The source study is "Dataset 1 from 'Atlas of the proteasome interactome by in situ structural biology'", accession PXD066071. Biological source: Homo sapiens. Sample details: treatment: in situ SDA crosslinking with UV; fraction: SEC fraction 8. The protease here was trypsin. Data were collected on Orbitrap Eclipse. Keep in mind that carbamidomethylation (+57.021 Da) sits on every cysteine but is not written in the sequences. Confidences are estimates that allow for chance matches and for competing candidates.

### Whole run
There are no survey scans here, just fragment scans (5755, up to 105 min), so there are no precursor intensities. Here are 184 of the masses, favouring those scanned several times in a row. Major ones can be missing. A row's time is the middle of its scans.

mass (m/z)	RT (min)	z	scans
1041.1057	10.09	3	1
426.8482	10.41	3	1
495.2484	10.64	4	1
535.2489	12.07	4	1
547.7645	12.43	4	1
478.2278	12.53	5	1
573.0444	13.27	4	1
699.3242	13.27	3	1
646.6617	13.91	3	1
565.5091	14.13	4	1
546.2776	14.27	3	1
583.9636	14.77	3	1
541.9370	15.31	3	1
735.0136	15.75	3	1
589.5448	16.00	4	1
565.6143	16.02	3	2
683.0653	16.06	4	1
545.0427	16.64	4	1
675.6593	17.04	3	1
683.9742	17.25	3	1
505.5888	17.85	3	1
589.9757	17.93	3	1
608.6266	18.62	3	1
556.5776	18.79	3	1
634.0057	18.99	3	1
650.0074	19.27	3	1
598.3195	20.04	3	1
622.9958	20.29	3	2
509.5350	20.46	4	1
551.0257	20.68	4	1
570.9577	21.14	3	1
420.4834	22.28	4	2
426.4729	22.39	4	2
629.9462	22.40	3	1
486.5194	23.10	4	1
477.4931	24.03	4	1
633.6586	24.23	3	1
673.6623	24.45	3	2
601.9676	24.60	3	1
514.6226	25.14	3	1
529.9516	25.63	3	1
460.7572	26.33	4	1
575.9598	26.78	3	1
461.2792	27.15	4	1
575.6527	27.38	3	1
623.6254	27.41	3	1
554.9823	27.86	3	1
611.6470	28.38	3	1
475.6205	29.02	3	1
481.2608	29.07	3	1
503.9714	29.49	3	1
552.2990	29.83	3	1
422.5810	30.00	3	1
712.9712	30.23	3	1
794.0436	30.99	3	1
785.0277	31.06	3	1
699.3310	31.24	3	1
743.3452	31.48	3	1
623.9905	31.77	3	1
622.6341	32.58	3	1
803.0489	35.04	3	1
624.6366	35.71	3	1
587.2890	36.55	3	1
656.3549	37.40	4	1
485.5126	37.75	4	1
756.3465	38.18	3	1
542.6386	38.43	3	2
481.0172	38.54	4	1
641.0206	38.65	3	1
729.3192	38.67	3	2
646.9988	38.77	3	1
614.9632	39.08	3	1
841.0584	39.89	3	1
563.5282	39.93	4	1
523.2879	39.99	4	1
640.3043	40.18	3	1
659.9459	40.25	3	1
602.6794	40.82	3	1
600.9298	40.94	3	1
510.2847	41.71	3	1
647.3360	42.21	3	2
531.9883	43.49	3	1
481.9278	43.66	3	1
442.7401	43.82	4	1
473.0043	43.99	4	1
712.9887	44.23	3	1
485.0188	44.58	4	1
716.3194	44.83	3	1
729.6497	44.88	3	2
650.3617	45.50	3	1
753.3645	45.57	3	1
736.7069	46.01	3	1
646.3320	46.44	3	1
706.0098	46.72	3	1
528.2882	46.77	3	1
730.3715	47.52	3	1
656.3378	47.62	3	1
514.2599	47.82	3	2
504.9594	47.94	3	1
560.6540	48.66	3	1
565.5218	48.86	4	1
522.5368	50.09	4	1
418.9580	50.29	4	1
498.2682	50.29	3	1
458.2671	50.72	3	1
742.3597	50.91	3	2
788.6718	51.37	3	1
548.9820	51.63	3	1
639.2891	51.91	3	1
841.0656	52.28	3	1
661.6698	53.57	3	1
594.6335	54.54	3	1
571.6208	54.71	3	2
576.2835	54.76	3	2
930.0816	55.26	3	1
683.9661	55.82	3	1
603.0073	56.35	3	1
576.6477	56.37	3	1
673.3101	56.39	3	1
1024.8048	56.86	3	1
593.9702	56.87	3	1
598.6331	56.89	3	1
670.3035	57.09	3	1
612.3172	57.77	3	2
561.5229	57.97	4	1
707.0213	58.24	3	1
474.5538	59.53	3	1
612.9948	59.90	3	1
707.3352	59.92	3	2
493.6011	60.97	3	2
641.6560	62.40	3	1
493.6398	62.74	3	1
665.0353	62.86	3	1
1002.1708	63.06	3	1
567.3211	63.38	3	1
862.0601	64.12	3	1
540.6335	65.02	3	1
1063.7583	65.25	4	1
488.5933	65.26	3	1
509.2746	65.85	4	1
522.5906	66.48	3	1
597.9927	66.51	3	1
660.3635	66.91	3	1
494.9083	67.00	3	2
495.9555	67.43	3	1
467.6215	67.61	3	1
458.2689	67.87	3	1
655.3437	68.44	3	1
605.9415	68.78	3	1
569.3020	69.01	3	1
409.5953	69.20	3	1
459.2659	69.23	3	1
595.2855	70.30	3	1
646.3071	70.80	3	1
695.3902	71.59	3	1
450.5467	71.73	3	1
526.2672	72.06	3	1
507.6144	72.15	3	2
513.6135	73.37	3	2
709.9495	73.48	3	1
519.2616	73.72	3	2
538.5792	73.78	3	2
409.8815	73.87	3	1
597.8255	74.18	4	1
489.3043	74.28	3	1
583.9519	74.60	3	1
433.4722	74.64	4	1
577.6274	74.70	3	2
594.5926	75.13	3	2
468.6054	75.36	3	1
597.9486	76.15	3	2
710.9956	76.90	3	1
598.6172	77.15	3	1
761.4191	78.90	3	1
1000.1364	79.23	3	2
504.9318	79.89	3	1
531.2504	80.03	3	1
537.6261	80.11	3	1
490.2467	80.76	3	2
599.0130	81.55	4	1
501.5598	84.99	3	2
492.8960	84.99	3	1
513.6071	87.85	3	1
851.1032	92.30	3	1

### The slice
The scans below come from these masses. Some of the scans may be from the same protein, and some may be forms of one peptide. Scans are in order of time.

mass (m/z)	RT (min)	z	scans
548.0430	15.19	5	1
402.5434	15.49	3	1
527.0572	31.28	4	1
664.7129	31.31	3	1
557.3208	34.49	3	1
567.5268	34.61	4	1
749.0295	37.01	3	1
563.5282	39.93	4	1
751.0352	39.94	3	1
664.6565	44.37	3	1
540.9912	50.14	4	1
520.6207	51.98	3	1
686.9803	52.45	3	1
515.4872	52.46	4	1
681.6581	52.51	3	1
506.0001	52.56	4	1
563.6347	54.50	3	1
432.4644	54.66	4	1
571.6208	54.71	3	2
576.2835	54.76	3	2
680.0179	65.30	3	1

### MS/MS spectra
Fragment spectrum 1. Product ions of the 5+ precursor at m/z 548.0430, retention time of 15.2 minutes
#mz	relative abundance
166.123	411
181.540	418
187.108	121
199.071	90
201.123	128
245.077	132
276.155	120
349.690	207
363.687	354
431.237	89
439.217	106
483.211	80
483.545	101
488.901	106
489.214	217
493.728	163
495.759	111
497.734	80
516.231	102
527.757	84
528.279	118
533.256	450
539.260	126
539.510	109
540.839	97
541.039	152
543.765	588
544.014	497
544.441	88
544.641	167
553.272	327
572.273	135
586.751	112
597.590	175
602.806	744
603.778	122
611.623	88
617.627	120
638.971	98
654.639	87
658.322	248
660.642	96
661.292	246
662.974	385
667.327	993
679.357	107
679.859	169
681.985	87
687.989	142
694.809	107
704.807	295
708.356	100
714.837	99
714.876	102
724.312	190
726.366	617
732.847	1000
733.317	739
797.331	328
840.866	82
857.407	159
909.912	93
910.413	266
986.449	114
Candidate: ESEDKPEIEDVGSDEEEEKKDGDK
Confidence in the match: fairly confident
Source protein: Heat shock protein HSP 90-alpha (HSP90AA1, P07900)
Ions assigned: b2-18 199.071; y13^3 489.214; internal EEEK 516.231; y9^2 539.260; parent-18^5 544.441; parent-17^5 544.641; b10^2 586.751; y10^2 603.778; y11^2 661.292; y12^2 704.807; y13-18^2 724.312; y13^2 733.317; b7-18 797.331; b8-18 910.413

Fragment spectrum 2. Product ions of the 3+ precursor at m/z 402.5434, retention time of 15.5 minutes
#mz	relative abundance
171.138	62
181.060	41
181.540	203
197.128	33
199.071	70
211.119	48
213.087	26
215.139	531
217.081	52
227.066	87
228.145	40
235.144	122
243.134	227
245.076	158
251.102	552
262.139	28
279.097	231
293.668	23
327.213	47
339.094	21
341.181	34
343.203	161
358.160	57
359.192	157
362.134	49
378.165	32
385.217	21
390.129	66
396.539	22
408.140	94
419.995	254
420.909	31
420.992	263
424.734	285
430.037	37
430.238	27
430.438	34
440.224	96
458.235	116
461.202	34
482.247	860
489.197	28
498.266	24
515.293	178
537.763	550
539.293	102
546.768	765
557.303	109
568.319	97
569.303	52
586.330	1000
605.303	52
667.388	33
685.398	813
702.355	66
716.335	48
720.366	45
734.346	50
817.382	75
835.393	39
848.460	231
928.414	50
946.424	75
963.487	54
Candidate: LEDYVARPDK
Confidence in the match: confident
Source protein: 26S proteasome regulatory subunit 6B (PSMC4, P43686)
Ions assigned: internal PD 213.087; a2 215.139; internal ED-28 217.081; internal ED-18 227.066; internal AR 228.145; b2 243.134; internal ED 245.076; internal DY-28 251.102; y2 262.139; internal DY 279.097; y5^2 293.668; internal VAR 327.213; y3-18 341.181; y6^2 343.203; b3 358.160; y3 359.192; internal DYV 378.165; internal EDY-18 390.129; parent-18^3 396.539; internal EDY 408.140; y7^2 424.734; internal ARPD 440.224; y8^2 482.247; y4-17 498.266; y4 515.293; y9-18^2 537.763; y9^2 546.768; y5-18 568.319; y5-17 569.303; y5 586.330; y6-18 667.388; y6 685.398; y7 848.460; y8 963.487

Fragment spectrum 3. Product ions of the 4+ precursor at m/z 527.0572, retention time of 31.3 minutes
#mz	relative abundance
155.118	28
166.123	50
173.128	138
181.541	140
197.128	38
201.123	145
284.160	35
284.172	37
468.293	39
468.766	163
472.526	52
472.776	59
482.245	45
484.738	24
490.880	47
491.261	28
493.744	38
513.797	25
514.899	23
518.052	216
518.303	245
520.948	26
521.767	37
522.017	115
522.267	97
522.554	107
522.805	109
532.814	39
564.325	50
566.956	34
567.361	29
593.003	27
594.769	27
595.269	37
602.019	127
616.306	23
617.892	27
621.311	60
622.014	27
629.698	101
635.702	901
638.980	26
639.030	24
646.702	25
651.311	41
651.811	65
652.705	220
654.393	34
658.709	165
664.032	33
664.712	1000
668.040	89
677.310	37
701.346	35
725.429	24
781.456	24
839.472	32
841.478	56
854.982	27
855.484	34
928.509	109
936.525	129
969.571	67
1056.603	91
Candidate: LSTIDRELLKPNASVALHK
Confidence in the match: confident
Source protein: 26S proteasome regulatory subunit 6B (PSMC4, P43686)
Ions assigned: a2 173.128; b2 201.123; b3-18 284.160; y2 284.172; y4 468.293; y9^2 468.766; parent-18^4 522.554; parent-17^4 522.805; y10^2 532.814; y15^3 564.325; y5 567.361; y16^3 602.019; y17^3 635.702; y6 654.393; y18^3 664.712; y7 725.429; y8 839.472; b16^2 854.982; b16^2+i 855.484; b8 928.509; y9 936.525

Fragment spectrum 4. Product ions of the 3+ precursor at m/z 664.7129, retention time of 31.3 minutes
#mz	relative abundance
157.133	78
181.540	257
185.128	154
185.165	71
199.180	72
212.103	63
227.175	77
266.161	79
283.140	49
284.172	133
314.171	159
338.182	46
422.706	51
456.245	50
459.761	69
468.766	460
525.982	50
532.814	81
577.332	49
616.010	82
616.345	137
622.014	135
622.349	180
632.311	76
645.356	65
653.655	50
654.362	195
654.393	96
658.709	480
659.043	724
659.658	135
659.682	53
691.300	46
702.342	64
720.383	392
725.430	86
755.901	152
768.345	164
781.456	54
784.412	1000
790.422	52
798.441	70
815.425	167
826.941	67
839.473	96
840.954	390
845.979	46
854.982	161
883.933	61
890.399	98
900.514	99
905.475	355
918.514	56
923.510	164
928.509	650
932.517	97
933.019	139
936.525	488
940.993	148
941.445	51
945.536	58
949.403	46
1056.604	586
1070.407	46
Compared with scan 3, this peptide measures about 113.08 Da lighter. Shared peaks include that scan's y2, y6, y7, y8, y9, y9^2 and y10^2. Moved by the same mass, divided by the ion's charge: that scan's b8 to 815.425 (b7 here), b16^2 to 798.441 (b15^2 here).
Candidate: STIDRELLKPNASVALHK
Confidence in the match: confident
Source protein: 26S proteasome regulatory subunit 6B (PSMC4, P43686)
Ions assigned: internal AL-28 157.133; internal AL 185.128; internal LL-28 199.180; internal PN 212.103; internal LL 227.175; y2-18 266.161; internal PNA 283.140; y2 284.172; b8-17^2 456.245; y9-18^2 459.761; y9^2 468.766; y10^2 532.814; b10^2 577.332; y6 654.393; parent-18^3 658.709; parent-17^3 659.043; b6 702.342; y7 725.430; b15^2 798.441; b7 815.425; y8 839.473; y15^2 845.979; b16^2 854.982; a8 900.514; y9-18 918.514; b17^2 923.510; b8 928.509; y9 936.525; b9 1056.604

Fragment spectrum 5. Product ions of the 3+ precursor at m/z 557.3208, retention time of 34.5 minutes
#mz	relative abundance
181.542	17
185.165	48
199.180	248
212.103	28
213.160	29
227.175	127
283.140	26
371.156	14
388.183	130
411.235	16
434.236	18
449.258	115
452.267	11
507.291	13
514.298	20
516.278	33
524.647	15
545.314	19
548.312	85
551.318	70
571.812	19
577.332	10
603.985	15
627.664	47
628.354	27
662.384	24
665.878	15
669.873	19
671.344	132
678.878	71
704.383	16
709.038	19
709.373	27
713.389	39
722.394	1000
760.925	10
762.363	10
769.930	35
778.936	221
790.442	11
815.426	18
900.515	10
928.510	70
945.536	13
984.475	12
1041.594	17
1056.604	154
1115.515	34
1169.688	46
Candidate: ILSTIDRELLKPNAS
Confidence in the match: confident
Source protein: 26S proteasome regulatory subunit 6B (PSMC4, P43686)
Ions assigned: a2 199.180; internal PN 212.103; b2 227.175; internal PNA 283.140; y4-17 371.156; y4 388.183; internal KPNA 411.235; y9^2 514.298; y5 516.278; parent-18^3 551.318; y10^2 571.812; y11^2 628.354; y12-18^2 669.873; y12^2 678.878; y13-18^2 713.389; y13^2 722.394; y14-18^2 769.930; y14^2 778.936; a8 900.515; b8 928.510; b9 1041.594

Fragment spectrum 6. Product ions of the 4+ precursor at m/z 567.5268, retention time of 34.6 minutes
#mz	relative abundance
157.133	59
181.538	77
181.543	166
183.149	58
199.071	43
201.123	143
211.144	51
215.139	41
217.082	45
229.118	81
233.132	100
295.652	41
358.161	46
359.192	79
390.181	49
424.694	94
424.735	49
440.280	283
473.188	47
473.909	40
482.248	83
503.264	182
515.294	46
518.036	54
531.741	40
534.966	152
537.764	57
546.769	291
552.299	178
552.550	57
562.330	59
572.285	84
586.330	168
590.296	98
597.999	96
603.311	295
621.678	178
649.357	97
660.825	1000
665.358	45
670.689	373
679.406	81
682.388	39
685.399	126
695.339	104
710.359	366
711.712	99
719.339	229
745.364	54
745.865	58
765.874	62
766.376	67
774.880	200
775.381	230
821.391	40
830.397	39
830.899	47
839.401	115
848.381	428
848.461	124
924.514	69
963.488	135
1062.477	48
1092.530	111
Compared with scan 2, this peptide measures about 1061.47 Da heavier. Recurring here: scan 2's y4, y5, y6, y7, y7^2, y8, y8^2 and y9^2.
Candidate: KM[Oxidation]NLSEEVDLEDYVARPDK
Confidence in the match: confident
Source protein: 26S proteasome regulatory subunit 6B (PSMC4, P43686)
Ions assigned: internal SE-18 199.071; internal LS 201.123; internal SE 217.082; internal EV 229.118; b5^2 295.652; internal EEV 358.161; y3 359.192; b3 390.181; b7^2 424.694; y7^2 424.735; internal EEVD 473.188; y12^3 473.909; y8^2 482.248; b4 503.264; y4 515.294; b9^2 531.741; y9-18^2 537.764; y9^2 546.769; b5-18 572.285; y5 586.330; b5 590.296; y10^2 603.311; y11^2 660.825; y6 685.399; y12^2 710.359; b6 719.339; y13-18^2 765.874; y13-18^2+i 766.376; y13^2 774.880; y13^2+i 775.381; y14-18^2 830.397; y14-18^2+i 830.899; y14^2 839.401; b7 848.381; y7 848.461; y8 963.488; b9 1062.477; y9 1092.530

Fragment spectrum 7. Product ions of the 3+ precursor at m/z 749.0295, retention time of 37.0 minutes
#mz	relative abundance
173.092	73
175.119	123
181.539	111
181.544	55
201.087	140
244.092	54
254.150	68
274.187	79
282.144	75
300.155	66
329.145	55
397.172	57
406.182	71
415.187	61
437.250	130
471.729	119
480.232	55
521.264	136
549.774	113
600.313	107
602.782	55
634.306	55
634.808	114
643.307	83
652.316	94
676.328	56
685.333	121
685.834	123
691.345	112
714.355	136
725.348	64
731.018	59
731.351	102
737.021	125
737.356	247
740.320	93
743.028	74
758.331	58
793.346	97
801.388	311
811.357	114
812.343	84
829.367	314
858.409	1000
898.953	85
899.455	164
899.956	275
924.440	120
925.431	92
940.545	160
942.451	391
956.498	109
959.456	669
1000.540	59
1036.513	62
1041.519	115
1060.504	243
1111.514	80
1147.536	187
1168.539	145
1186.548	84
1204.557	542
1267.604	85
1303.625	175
Candidate: EAVDQNTAIVGSTTGSNYYVR
Confidence in the match: confident
Source protein: 26S proteasome regulatory subunit 6B (PSMC4, P43686)
Ions assigned: a2 173.092; y1 175.119; b2 201.087; internal DQ 244.092; y2 274.187; b3-18 282.144; b3 300.155; b4-18 397.172; y3 437.250; y8^2 480.232; y4 600.313; y11^2 602.782; y12-18^2 643.307; y12^2 652.316; y5 714.355; b7-18 740.320; parent-18^3 743.028; b7 758.331; y6 801.388; b8-18 811.357; b8-17 812.343; b8 829.367; y7 858.409; b9-18 924.440; b9-17 925.431; b9 942.451; y8 959.456; b10 1041.519; y9 1060.504; y10 1147.536; b12-17 1168.539; y11-18 1186.548; y11 1204.557; y12 1303.625

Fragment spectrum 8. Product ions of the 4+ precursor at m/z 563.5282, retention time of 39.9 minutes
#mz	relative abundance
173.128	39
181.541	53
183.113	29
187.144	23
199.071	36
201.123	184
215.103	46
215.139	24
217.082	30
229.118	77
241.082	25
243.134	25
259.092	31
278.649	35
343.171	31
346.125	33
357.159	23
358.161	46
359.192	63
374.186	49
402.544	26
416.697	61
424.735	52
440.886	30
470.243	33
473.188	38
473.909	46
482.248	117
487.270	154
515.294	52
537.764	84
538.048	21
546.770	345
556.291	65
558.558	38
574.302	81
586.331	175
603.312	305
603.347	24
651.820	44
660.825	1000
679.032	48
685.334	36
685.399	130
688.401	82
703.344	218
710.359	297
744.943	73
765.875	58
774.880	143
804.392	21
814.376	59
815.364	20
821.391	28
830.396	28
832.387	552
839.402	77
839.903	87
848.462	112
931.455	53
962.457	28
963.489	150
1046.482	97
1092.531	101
Relative to scan 6, the neutral mass is about 15.99 Da lighter. The peaks in common include scan 6's y9, y9^2, y10^2, y11^2, y12^2, y12^3, y13^2 and y14^2. Moved by the same mass: that scan's b3 to 374.186, b4 to 487.270, b5 to 574.302, b6 to 703.344, b7 to 832.387.
Candidate: KMNLSEEVDLEDYVARPDK
Confidence in the match: confident
Source protein: 26S proteasome regulatory subunit 6B (PSMC4, P43686)
Ions assigned: internal LS-28 173.128; internal LS-18 183.113; internal SE-18 199.071; internal LS 201.123; internal VD 215.103; internal LE-28 215.139; internal SE 217.082; internal EV 229.118; internal EE-18 241.082; internal LE 243.134; internal EE 259.092; b5-18^2 278.649; b6-18^2 343.171; internal SEE 346.125; b3-17 357.159; internal EEV 358.161; y3 359.192; b3 374.186; y10^3 402.544; b7^2 416.697; y7^2 424.735; y11^3 440.886; b4-17 470.243; internal EEVD 473.188; y12^3 473.909; y8^2 482.248; b4 487.270; y4 515.294; y9-18^2 537.764; y9^2 546.770; b5-18 556.291; b5 574.302; y5 586.331; y10^2 603.312; y11-18^2 651.820; y11^2 660.825; b6-18 685.334; y6 685.399; b6 703.344; y12^2 710.359; y13-18^2 765.875; y13^2 774.880; a7 804.392; b7-18 814.376; b7-17 815.364; y14-18^2 830.396; b7 832.387; y14^2 839.402; y14^2+i 839.903; y7 848.462; b8 931.455; y8 963.489; b9 1046.482; y9 1092.531

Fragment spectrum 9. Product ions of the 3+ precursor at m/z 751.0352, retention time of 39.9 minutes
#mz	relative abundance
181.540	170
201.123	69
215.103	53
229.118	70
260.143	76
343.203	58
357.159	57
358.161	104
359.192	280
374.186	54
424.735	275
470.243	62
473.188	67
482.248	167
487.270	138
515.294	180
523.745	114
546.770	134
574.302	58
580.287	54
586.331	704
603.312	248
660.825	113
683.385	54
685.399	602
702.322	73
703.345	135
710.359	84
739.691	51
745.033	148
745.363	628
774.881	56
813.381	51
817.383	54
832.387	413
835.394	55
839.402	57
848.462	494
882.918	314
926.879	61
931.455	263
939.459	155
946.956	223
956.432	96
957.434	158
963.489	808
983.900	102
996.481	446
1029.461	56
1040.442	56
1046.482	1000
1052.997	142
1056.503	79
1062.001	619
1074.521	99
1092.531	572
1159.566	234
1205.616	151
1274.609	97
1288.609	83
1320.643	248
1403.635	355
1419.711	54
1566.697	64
The same neutral mass as scan 8, in a different charge state and at about the same time. Shared peaks include scan 8's y8^2, y9, y9^2, y10^2, y11^2, y12^2, y13^2 and y14^2.
Candidate: KMNLSEEVDLEDYVARPDK
Confidence in the match: confident
Source protein: 26S proteasome regulatory subunit 6B (PSMC4, P43686)
Ions assigned: internal LS 201.123; internal VD 215.103; internal EV 229.118; b2 260.143; y6^2 343.203; b3-17 357.159; internal EEV 358.161; y3 359.192; b3 374.186; y7^2 424.735; b4-17 470.243; internal EEVD 473.188; y8^2 482.248; b4 487.270; y4 515.294; b9^2 523.745; y9^2 546.770; b5 574.302; b10^2 580.287; y5 586.331; y10^2 603.312; y11^2 660.825; y6 685.399; b12^2 702.322; b6 703.345; y12^2 710.359; parent-18^3 745.033; parent-17^3 745.363; y13^2 774.881; b7 832.387; y14^2 839.402; y7 848.462; y15^2 882.918; b8 931.455; y16^2 939.459; b16^2 946.956; y8 963.489; y17^2 996.481; b9-17 1029.461; b9 1046.482; b18^2 1052.997; y18^2 1062.001; y9-18 1074.521; y9 1092.531; b10 1159.566; y10 1205.616; b11 1288.609; y11 1320.643; b12 1403.635; y12 1419.711; b13 1566.697

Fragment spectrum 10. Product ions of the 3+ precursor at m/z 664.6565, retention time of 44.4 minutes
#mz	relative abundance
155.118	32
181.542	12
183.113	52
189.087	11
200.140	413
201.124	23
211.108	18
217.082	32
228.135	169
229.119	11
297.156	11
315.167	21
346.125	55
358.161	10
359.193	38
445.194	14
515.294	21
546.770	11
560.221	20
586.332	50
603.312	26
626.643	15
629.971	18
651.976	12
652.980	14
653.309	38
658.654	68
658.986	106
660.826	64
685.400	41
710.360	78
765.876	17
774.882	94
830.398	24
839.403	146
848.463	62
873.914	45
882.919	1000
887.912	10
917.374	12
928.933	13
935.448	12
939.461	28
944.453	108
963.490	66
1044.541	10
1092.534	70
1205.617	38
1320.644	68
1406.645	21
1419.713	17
Compared with scan 8, this peptide measures about 259.14 Da lighter. Recurring here: that scan's y8, y9, y9^2, y10^2, y11^2, y12^2, y13^2 and y14^2. Shifted by that mass: scan 8's b4 to 228.135 (b2 here), b5 to 315.167 (b3 here).
Candidate: NLSEEVDLEDYVARPDK
Confidence in the match: confident
Source protein: 26S proteasome regulatory subunit 6B (PSMC4, P43686)
Ions assigned: internal LS-18 183.113; internal SE-28 189.087; a2 200.140; internal LS 201.124; b2-17 211.108; internal SE 217.082; b2 228.135; internal EV 229.119; b3-18 297.156; b3 315.167; internal SEE 346.125; internal EEV 358.161; y3 359.193; internal SEEV 445.194; y4 515.294; y9^2 546.770; y5 586.332; y10^2 603.312; y16^3 626.643; parent-18^3 658.654; parent-17^3 658.986; y11^2 660.826; y6 685.400; y12^2 710.360; y13-18^2 765.876; y13^2 774.882; y14-18^2 830.398; y14^2 839.403; y7 848.463; y15-18^2 873.914; y15^2 882.919; y16^2 939.461; y8 963.490; y9 1092.534; y10 1205.617; y11 1320.644; b12 1406.645; y12 1419.713

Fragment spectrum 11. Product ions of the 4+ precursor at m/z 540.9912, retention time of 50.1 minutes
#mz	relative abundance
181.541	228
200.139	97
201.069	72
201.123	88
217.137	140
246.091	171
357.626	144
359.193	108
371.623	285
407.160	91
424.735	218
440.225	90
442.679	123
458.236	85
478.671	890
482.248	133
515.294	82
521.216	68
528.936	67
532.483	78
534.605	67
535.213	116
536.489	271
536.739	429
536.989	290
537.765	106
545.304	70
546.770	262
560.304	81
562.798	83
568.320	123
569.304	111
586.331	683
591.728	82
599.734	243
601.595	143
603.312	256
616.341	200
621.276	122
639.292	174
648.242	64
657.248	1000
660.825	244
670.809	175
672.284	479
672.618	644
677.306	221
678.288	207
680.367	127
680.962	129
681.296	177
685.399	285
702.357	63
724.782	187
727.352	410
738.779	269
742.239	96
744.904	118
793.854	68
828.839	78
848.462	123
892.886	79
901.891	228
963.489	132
Compared with scan 8, this peptide measures about 90.15 Da lighter. Recurring here: that scan's y6, y7, y7^2, y8, y8^2, y9^2, y10^2 and y11^2. Shifted by that mass: scan 8's b7 to 742.239 (b6 here).
Candidate: MNLSEEVDLEDYVARPDK with a calcium ion in place of two protons (+37.947 Da); the site is not settled
Confidence in the match: fairly confident
Source protein: 26S proteasome regulatory subunit 6B (PSMC4, P43686)
Ions assigned: b2 246.091; y3 359.193; y7^2 424.735; internal ARPD 440.225; y8^2 482.248; y4 515.294; parent-18^4 536.489; parent-17^4 536.739; parent-17^4+i 536.989; y9-18^2 537.765; y9^2 546.770; y5-18 568.320; y5-17 569.304; y5 586.331; y15^3 601.595; y10^2 603.312; y16^3 639.292; y11^2 660.825; y17^3 677.306; y6 685.399; b6 742.239; y13^2 793.854; y7 848.462; b15^2 901.891; y8 963.489

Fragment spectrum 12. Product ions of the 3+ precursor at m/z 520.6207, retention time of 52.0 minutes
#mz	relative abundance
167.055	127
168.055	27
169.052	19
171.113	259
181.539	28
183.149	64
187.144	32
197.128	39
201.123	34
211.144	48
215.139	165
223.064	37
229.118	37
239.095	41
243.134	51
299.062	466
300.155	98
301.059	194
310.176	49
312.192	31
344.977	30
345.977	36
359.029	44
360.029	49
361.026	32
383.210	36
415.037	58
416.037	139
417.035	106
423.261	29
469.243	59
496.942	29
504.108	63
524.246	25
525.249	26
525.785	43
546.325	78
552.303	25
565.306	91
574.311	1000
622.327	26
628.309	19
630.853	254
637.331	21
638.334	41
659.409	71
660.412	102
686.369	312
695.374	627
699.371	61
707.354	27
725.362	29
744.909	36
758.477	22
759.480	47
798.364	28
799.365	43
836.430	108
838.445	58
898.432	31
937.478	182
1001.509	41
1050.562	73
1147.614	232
Candidate: AVELPLTHFELYK
Confidence in the match: confident
Source protein: 26S proteasome regulatory subunit 6B (PSMC4, P43686)
Ions assigned: b2 171.113; internal LP-28 183.149; internal LT-28 187.144; internal LT-18 197.128; internal VE-28 201.123; internal LP 211.144; internal LT 215.139; internal VE 229.118; internal EL 243.134; b3 300.155; y2 310.176; internal PLT 312.192; y3 423.261; y7^2 469.243; y12^3 496.942; y8^2 525.785; y4 552.303; y9-18^2 565.306; y9^2 574.311; y10^2 630.853; y11-18^2 686.369; y11^2 695.374; y5 699.371; internal PLTHFE 725.362; y12^2 744.909; y6 836.430; y7 937.478; y8 1050.562; y9 1147.614

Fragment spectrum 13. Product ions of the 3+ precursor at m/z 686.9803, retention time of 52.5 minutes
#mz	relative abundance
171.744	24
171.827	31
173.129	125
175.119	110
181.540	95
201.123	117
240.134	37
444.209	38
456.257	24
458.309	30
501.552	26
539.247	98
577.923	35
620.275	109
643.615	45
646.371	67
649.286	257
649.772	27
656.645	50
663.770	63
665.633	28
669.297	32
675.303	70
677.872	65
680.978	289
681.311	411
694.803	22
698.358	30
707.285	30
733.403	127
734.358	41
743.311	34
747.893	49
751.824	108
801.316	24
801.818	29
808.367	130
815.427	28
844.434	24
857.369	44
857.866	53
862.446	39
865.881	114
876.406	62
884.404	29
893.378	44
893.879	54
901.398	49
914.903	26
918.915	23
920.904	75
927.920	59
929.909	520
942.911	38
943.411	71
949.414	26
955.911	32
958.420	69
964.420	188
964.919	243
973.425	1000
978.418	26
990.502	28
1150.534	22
Candidate: unassigned

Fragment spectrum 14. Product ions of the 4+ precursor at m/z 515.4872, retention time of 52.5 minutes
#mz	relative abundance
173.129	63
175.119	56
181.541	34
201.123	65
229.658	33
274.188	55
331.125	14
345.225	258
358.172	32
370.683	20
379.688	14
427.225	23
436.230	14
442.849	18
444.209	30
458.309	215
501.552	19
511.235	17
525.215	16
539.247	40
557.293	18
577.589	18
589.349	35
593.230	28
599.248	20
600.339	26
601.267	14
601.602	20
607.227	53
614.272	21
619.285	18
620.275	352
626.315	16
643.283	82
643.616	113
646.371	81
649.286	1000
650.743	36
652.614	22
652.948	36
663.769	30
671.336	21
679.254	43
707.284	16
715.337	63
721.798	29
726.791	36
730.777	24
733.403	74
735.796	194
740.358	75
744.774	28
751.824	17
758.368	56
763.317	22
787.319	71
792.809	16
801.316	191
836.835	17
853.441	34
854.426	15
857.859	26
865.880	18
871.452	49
Candidate: ISGADINSICQESGMLAVR + a calcium ion in place of two protons (+37.947 Da) (site open)
Confidence in the match: fairly confident
Source protein: 26S proteasome regulatory subunit 6B (PSMC4, P43686)
Ions assigned: a2 173.129; y1 175.119; b2 201.123; y4^2 229.658; y2 274.188; internal SGAD 331.125; y3 345.225; b5 444.209; y4 458.309; parent-17^4 511.235; b6 557.293; y5 589.349; y6 646.371; b7 671.336; y7 733.403; b8-18 740.358; y13^2 751.824; b8 758.368; b9-18 853.441; b9-17 854.426; y15^2 865.880; b9 871.452

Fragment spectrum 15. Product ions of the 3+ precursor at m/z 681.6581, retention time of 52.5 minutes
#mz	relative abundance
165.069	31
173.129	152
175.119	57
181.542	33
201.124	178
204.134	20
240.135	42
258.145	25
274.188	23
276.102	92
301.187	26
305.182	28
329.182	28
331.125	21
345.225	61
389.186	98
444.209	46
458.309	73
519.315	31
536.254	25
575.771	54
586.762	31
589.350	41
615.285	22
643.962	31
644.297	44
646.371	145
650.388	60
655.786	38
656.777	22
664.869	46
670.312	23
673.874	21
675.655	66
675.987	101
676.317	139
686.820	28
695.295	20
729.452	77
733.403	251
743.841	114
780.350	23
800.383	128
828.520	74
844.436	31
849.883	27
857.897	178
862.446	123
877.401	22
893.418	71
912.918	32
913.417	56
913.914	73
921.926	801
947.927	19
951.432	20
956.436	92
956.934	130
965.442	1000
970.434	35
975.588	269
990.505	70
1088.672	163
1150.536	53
Candidate: no confident match

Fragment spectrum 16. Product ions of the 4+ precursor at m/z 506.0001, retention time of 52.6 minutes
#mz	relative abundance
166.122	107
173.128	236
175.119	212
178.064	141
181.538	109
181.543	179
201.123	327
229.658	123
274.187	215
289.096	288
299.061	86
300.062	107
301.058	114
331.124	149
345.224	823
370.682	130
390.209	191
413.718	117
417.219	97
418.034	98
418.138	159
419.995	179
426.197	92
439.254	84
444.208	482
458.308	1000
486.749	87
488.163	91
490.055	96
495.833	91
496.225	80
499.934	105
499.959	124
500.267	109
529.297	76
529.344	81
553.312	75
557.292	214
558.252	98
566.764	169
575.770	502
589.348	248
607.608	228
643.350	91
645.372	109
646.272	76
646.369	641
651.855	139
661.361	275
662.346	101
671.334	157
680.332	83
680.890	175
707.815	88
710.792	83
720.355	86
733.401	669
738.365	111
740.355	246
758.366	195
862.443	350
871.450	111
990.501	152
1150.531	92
Relative to scan 14, the neutral mass is about 37.95 Da lighter. Shared peaks include that scan's y1, y2, y3, y4, y4^2, y5, y6 and y7.
Candidate: ISGADINSICQESGMLAVR
Confidence in the match: confident
Source protein: 26S proteasome regulatory subunit 6B (PSMC4, P43686)
Ions assigned: a2 173.128; y1 175.119; b2 201.123; y4^2 229.658; y2 274.187; internal CQ 289.096; internal SGAD 331.124; y3 345.224; internal CQE 418.138; b5-18 426.197; b5 444.208; y4 458.308; y9-18^2 486.749; a6 529.297; b6 557.292; y10-18^2 566.764; y10^2 575.770; y5 589.348; y6 646.369; b7 671.334; y7 733.401; b8-18 740.355; b8 758.366; y8 862.443; b9 871.450; y9 990.501; y10 1150.531

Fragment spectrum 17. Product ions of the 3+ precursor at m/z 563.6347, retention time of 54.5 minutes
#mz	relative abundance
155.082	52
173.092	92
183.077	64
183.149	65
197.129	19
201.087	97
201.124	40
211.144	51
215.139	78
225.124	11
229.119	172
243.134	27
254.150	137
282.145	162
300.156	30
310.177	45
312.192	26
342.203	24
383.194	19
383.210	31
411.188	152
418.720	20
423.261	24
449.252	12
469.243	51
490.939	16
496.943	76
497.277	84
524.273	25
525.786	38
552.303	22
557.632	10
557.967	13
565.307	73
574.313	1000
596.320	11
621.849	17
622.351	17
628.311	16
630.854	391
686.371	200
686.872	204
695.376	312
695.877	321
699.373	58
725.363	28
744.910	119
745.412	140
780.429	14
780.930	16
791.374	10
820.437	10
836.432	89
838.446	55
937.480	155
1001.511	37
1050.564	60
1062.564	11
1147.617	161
Compared with scan 12, the neutral mass is about 129.04 Da heavier. The peaks in common include scan 12's y8, y8^2, y9, y9^2, y10^2, y11^2, y12^2 and y12^3. Shifted by that mass: that scan's b2 to 300.156 (b3 here).
Candidate: EAVELPLTHFELYK
Confidence in the match: confident
Source protein: 26S proteasome regulatory subunit 6B (PSMC4, P43686)
Ions assigned: a2 173.092; b2-18 183.077; internal LP-28 183.149; internal LT-18 197.129; b2 201.087; internal VE-28 201.124; internal LP 211.144; internal LT 215.139; internal EL-18 225.124; internal VE 229.119; internal EL 243.134; b3-18 282.145; b3 300.156; y2 310.177; internal PLT 312.192; internal VEL 342.203; b4-18 411.188; y6^2 418.720; y3 423.261; internal PLTH 449.252; y7^2 469.243; y12^3 496.943; y12^3+i 497.277; b5-18 524.273; y8^2 525.786; y4 552.303; parent-18^3 557.632; parent-18^3+i 557.967; y9-18^2 565.307; y9^2 574.313; internal PLTHF 596.320; y10-18^2 621.849; y10-18^2+i 622.351; y10^2 630.854; y11-18^2 686.371; y11-18^2+i 686.872; y11^2 695.376; y11^2+i 695.877; y5 699.373; internal PLTHFE 725.363; y12^2 744.910; y12^2+i 745.412; y13^2 780.429; y13^2+i 780.930; y6 836.432; y7 937.480; y8 1050.564; y9 1147.617

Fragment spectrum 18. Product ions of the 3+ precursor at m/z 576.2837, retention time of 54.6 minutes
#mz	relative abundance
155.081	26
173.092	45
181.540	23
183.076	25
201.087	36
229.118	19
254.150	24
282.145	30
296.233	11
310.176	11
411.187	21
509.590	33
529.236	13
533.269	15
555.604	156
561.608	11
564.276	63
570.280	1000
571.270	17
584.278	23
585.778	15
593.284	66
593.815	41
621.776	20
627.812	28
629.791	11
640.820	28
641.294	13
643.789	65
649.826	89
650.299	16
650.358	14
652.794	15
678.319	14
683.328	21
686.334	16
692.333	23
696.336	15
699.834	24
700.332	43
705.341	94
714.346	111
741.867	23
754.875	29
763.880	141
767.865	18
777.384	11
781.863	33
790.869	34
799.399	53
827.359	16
Candidate: unassigned

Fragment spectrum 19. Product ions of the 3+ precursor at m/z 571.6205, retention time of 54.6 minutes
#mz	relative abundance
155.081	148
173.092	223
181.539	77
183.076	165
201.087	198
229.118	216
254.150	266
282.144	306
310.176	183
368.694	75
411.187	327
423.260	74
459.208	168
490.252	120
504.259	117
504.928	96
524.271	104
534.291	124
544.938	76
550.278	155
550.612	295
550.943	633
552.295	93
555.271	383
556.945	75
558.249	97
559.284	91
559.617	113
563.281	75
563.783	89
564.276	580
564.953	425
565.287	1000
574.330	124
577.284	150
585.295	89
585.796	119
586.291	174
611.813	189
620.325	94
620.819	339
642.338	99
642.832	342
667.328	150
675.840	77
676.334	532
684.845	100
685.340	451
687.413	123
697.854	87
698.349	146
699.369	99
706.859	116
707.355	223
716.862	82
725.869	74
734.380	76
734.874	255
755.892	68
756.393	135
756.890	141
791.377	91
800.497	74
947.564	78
Candidate: none found

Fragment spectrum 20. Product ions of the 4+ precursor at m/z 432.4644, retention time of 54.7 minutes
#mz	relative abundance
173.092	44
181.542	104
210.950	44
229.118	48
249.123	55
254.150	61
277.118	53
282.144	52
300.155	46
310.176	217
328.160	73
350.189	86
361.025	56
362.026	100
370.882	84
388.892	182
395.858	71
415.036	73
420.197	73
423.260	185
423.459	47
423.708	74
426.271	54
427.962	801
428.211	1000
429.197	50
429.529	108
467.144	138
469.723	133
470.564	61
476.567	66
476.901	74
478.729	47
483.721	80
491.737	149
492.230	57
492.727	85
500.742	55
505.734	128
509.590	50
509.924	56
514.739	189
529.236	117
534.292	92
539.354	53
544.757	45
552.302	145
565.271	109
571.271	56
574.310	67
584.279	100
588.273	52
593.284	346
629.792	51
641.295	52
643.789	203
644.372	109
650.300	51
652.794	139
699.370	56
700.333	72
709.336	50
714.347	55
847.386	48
Candidate: no peptide assigned

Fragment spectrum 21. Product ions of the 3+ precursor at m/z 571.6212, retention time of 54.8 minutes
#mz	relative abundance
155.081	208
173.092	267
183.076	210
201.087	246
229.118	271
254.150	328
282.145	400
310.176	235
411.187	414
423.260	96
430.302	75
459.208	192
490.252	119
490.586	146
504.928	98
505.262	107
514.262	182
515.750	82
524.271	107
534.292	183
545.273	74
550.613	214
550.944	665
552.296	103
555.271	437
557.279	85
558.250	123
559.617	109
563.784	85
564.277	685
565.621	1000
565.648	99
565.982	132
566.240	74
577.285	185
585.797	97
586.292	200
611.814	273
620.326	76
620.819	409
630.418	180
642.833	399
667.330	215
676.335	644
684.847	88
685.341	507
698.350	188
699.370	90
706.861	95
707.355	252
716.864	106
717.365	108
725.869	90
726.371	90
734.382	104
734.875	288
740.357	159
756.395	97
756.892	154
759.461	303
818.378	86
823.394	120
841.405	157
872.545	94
Compared with scan 17, the neutral mass is about 23.96 Da heavier. The peaks in common include scan 17's b2, y2, y3 and y5. Shifted by that mass, divided by the ion's charge: scan 17's y11^2 to 707.355, y12^2 to 756.892, y12^3 to 504.928.
Candidate: EAVELPLTHFELYK, carrying an aluminium ion in place of three protons (+23.958 Da) at an undetermined site
Confidence in the match: fairly confident
Source protein: 26S proteasome regulatory subunit 6B (PSMC4, P43686)
Ions assigned: a2 173.092; b2-18 183.076; b2 201.087; b3-18 282.145; y2 310.176; y3 423.260; y12^3 504.928; y12^3+i 505.262; y4-18 534.292; parent-18^3 565.621; b5 566.240; y11-18^2 698.350; y5 699.370; y11^2 707.355; y12^2 756.892

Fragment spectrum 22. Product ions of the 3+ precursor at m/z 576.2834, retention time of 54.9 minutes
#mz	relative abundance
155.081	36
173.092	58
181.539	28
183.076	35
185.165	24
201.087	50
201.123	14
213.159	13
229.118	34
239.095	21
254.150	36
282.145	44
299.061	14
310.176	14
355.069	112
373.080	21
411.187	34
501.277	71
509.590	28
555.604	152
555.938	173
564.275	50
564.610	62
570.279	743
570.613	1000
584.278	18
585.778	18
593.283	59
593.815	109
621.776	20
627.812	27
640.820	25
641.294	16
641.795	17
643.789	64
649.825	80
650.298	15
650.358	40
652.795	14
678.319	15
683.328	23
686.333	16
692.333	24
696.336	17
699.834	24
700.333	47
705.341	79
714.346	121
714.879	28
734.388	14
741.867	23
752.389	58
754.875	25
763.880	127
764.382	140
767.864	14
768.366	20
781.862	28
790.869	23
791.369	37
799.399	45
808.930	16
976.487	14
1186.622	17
Compared with scan 17, the neutral mass is about 37.95 Da heavier. The peaks in common include scan 17's b2 and y2. Shifted by that mass, divided by the ion's charge: that scan's y9^2 to 593.283, y10^2 to 649.825, y11^2 to 714.346, y12^2 to 763.880, y12^3 to 509.590.
Candidate: EAVELPLTHFELYK + a calcium ion in place of two protons (+37.947 Da) (site open)
Confidence in the match: fairly confident
Source protein: 26S proteasome regulatory subunit 6B (PSMC4, P43686)
Ions assigned: a2 173.092; b2-18 183.076; b2 201.087; internal VE-28 201.123; internal VE 229.118; b3-18 282.145; y2 310.176; b4-18 411.187; y12^3 509.590; parent-18^3 570.279; parent-18^3+i 570.613; y9-18^2 584.278; y9^2 593.283; y10-18^2 640.820; b11-18^2 643.789; y10^2 649.825; b11^2 652.795; b12-18^2 700.333; y11-18^2 705.341; y11^2 714.346; y12-18^2 754.875; y12^2 763.880; y12^2+i 764.382; b13-18^2 781.862; b13^2 790.869; b13^2+i 791.369; y13^2 799.399

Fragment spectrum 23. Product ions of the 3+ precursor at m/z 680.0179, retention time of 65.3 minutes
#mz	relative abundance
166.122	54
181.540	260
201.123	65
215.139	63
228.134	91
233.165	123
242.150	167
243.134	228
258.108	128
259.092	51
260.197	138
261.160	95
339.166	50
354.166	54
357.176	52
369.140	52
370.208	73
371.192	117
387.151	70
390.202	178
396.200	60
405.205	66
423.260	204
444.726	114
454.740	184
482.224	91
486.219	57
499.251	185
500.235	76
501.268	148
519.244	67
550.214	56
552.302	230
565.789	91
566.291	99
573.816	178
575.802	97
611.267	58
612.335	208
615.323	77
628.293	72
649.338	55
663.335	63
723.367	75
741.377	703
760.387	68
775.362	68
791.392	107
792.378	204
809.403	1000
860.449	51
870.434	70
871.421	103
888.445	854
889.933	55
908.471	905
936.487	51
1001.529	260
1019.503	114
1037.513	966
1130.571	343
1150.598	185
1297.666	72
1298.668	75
Candidate: LQQELEFLEVQEEYIK
Confidence in the match: confident
Source protein: 26S proteasome regulatory subunit 6B (PSMC4, P43686)
Ions assigned: internal EL-28 215.139; internal VQ 228.134; internal FL-28 233.165; b2 242.150; internal EL 243.134; internal QE 258.108; internal EE 259.092; y2 260.197; internal FL 261.160; internal EVQ-18 339.166; internal EVQ 357.176; internal QEE-18 369.140; b3 370.208; internal QEL 371.192; internal QEE 387.151; internal LEF 390.202; y6-18^2 396.200; y6^2 405.205; y3 423.260; y7^2 454.740; b4-17 482.224; internal EVQE 486.219; b4 499.251; internal QELE 500.235; internal ELEF 519.244; internal QEEY 550.214; y4 552.302; y9^2 575.802; b5 612.335; y10^2 649.338; y5-18 663.335; b6-18 723.367; b6 741.377; y6-18 791.392; y6-17 792.378; y6 809.403; a7 860.449; b7-18 870.434; b7-17 871.421; b7 888.445; y7 908.471; b8 1001.529; y8-18 1019.503; y8 1037.513; b9 1130.571; y9 1150.598; y10 1297.666; y10+i 1298.668

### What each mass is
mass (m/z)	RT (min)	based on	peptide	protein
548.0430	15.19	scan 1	ESEDKPEIEDVGSDEEEEKKDGDK	HSP90AA1
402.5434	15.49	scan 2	LEDYVARPDK	PSMC4
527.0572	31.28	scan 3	LSTIDRELLKPNASVALHK	PSMC4
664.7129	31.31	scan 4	STIDRELLKPNASVALHK	PSMC4
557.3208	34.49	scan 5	ILSTIDRELLKPNAS	PSMC4
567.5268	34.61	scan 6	KM[Oxidation]NLSEEVDLEDYVARPDK	PSMC4
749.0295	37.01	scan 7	EAVDQNTAIVGSTTGSNYYVR	PSMC4
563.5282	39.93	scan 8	KMNLSEEVDLEDYVARPDK	PSMC4
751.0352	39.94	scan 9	KMNLSEEVDLEDYVARPDK	PSMC4
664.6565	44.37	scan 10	NLSEEVDLEDYVARPDK	PSMC4
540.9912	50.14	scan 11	MNLSEEVDLEDYVARPDK with a calcium ion in place of two protons (+37.947 Da) (unlocalised)	PSMC4
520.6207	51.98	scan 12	AVELPLTHFELYK	PSMC4
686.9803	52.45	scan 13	not assigned	-
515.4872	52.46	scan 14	ISGADINSICQESGMLAVR plus a calcium ion in place of two protons (+37.947 Da), site not determined	PSMC4
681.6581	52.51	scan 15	not assigned	-
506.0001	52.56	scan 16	ISGADINSICQESGMLAVR	PSMC4
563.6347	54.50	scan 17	EAVELPLTHFELYK	PSMC4
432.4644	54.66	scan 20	not assigned	-
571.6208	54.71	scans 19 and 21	EAVELPLTHFELYK and an aluminium ion in place of three protons (+23.958 Da), position not fixed by the fragments	PSMC4
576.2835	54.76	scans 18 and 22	EAVELPLTHFELYK plus a calcium ion in place of two protons (+37.947 Da), site not determined	PSMC4
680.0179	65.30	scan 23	LQQELEFLEVQEEYIK	PSMC4

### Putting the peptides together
- Scans 2, 3, 4, 5, 6, 7, 8, 9, 10, 11, 12, 14, 16, 17, 21, 22 and 23: 12 peptides of 26S proteasome regulatory subunit 6B (PSMC4, P43686). These scans cover residues 47-62, 94-134, 179-192 and 351-388 of its 418 residues.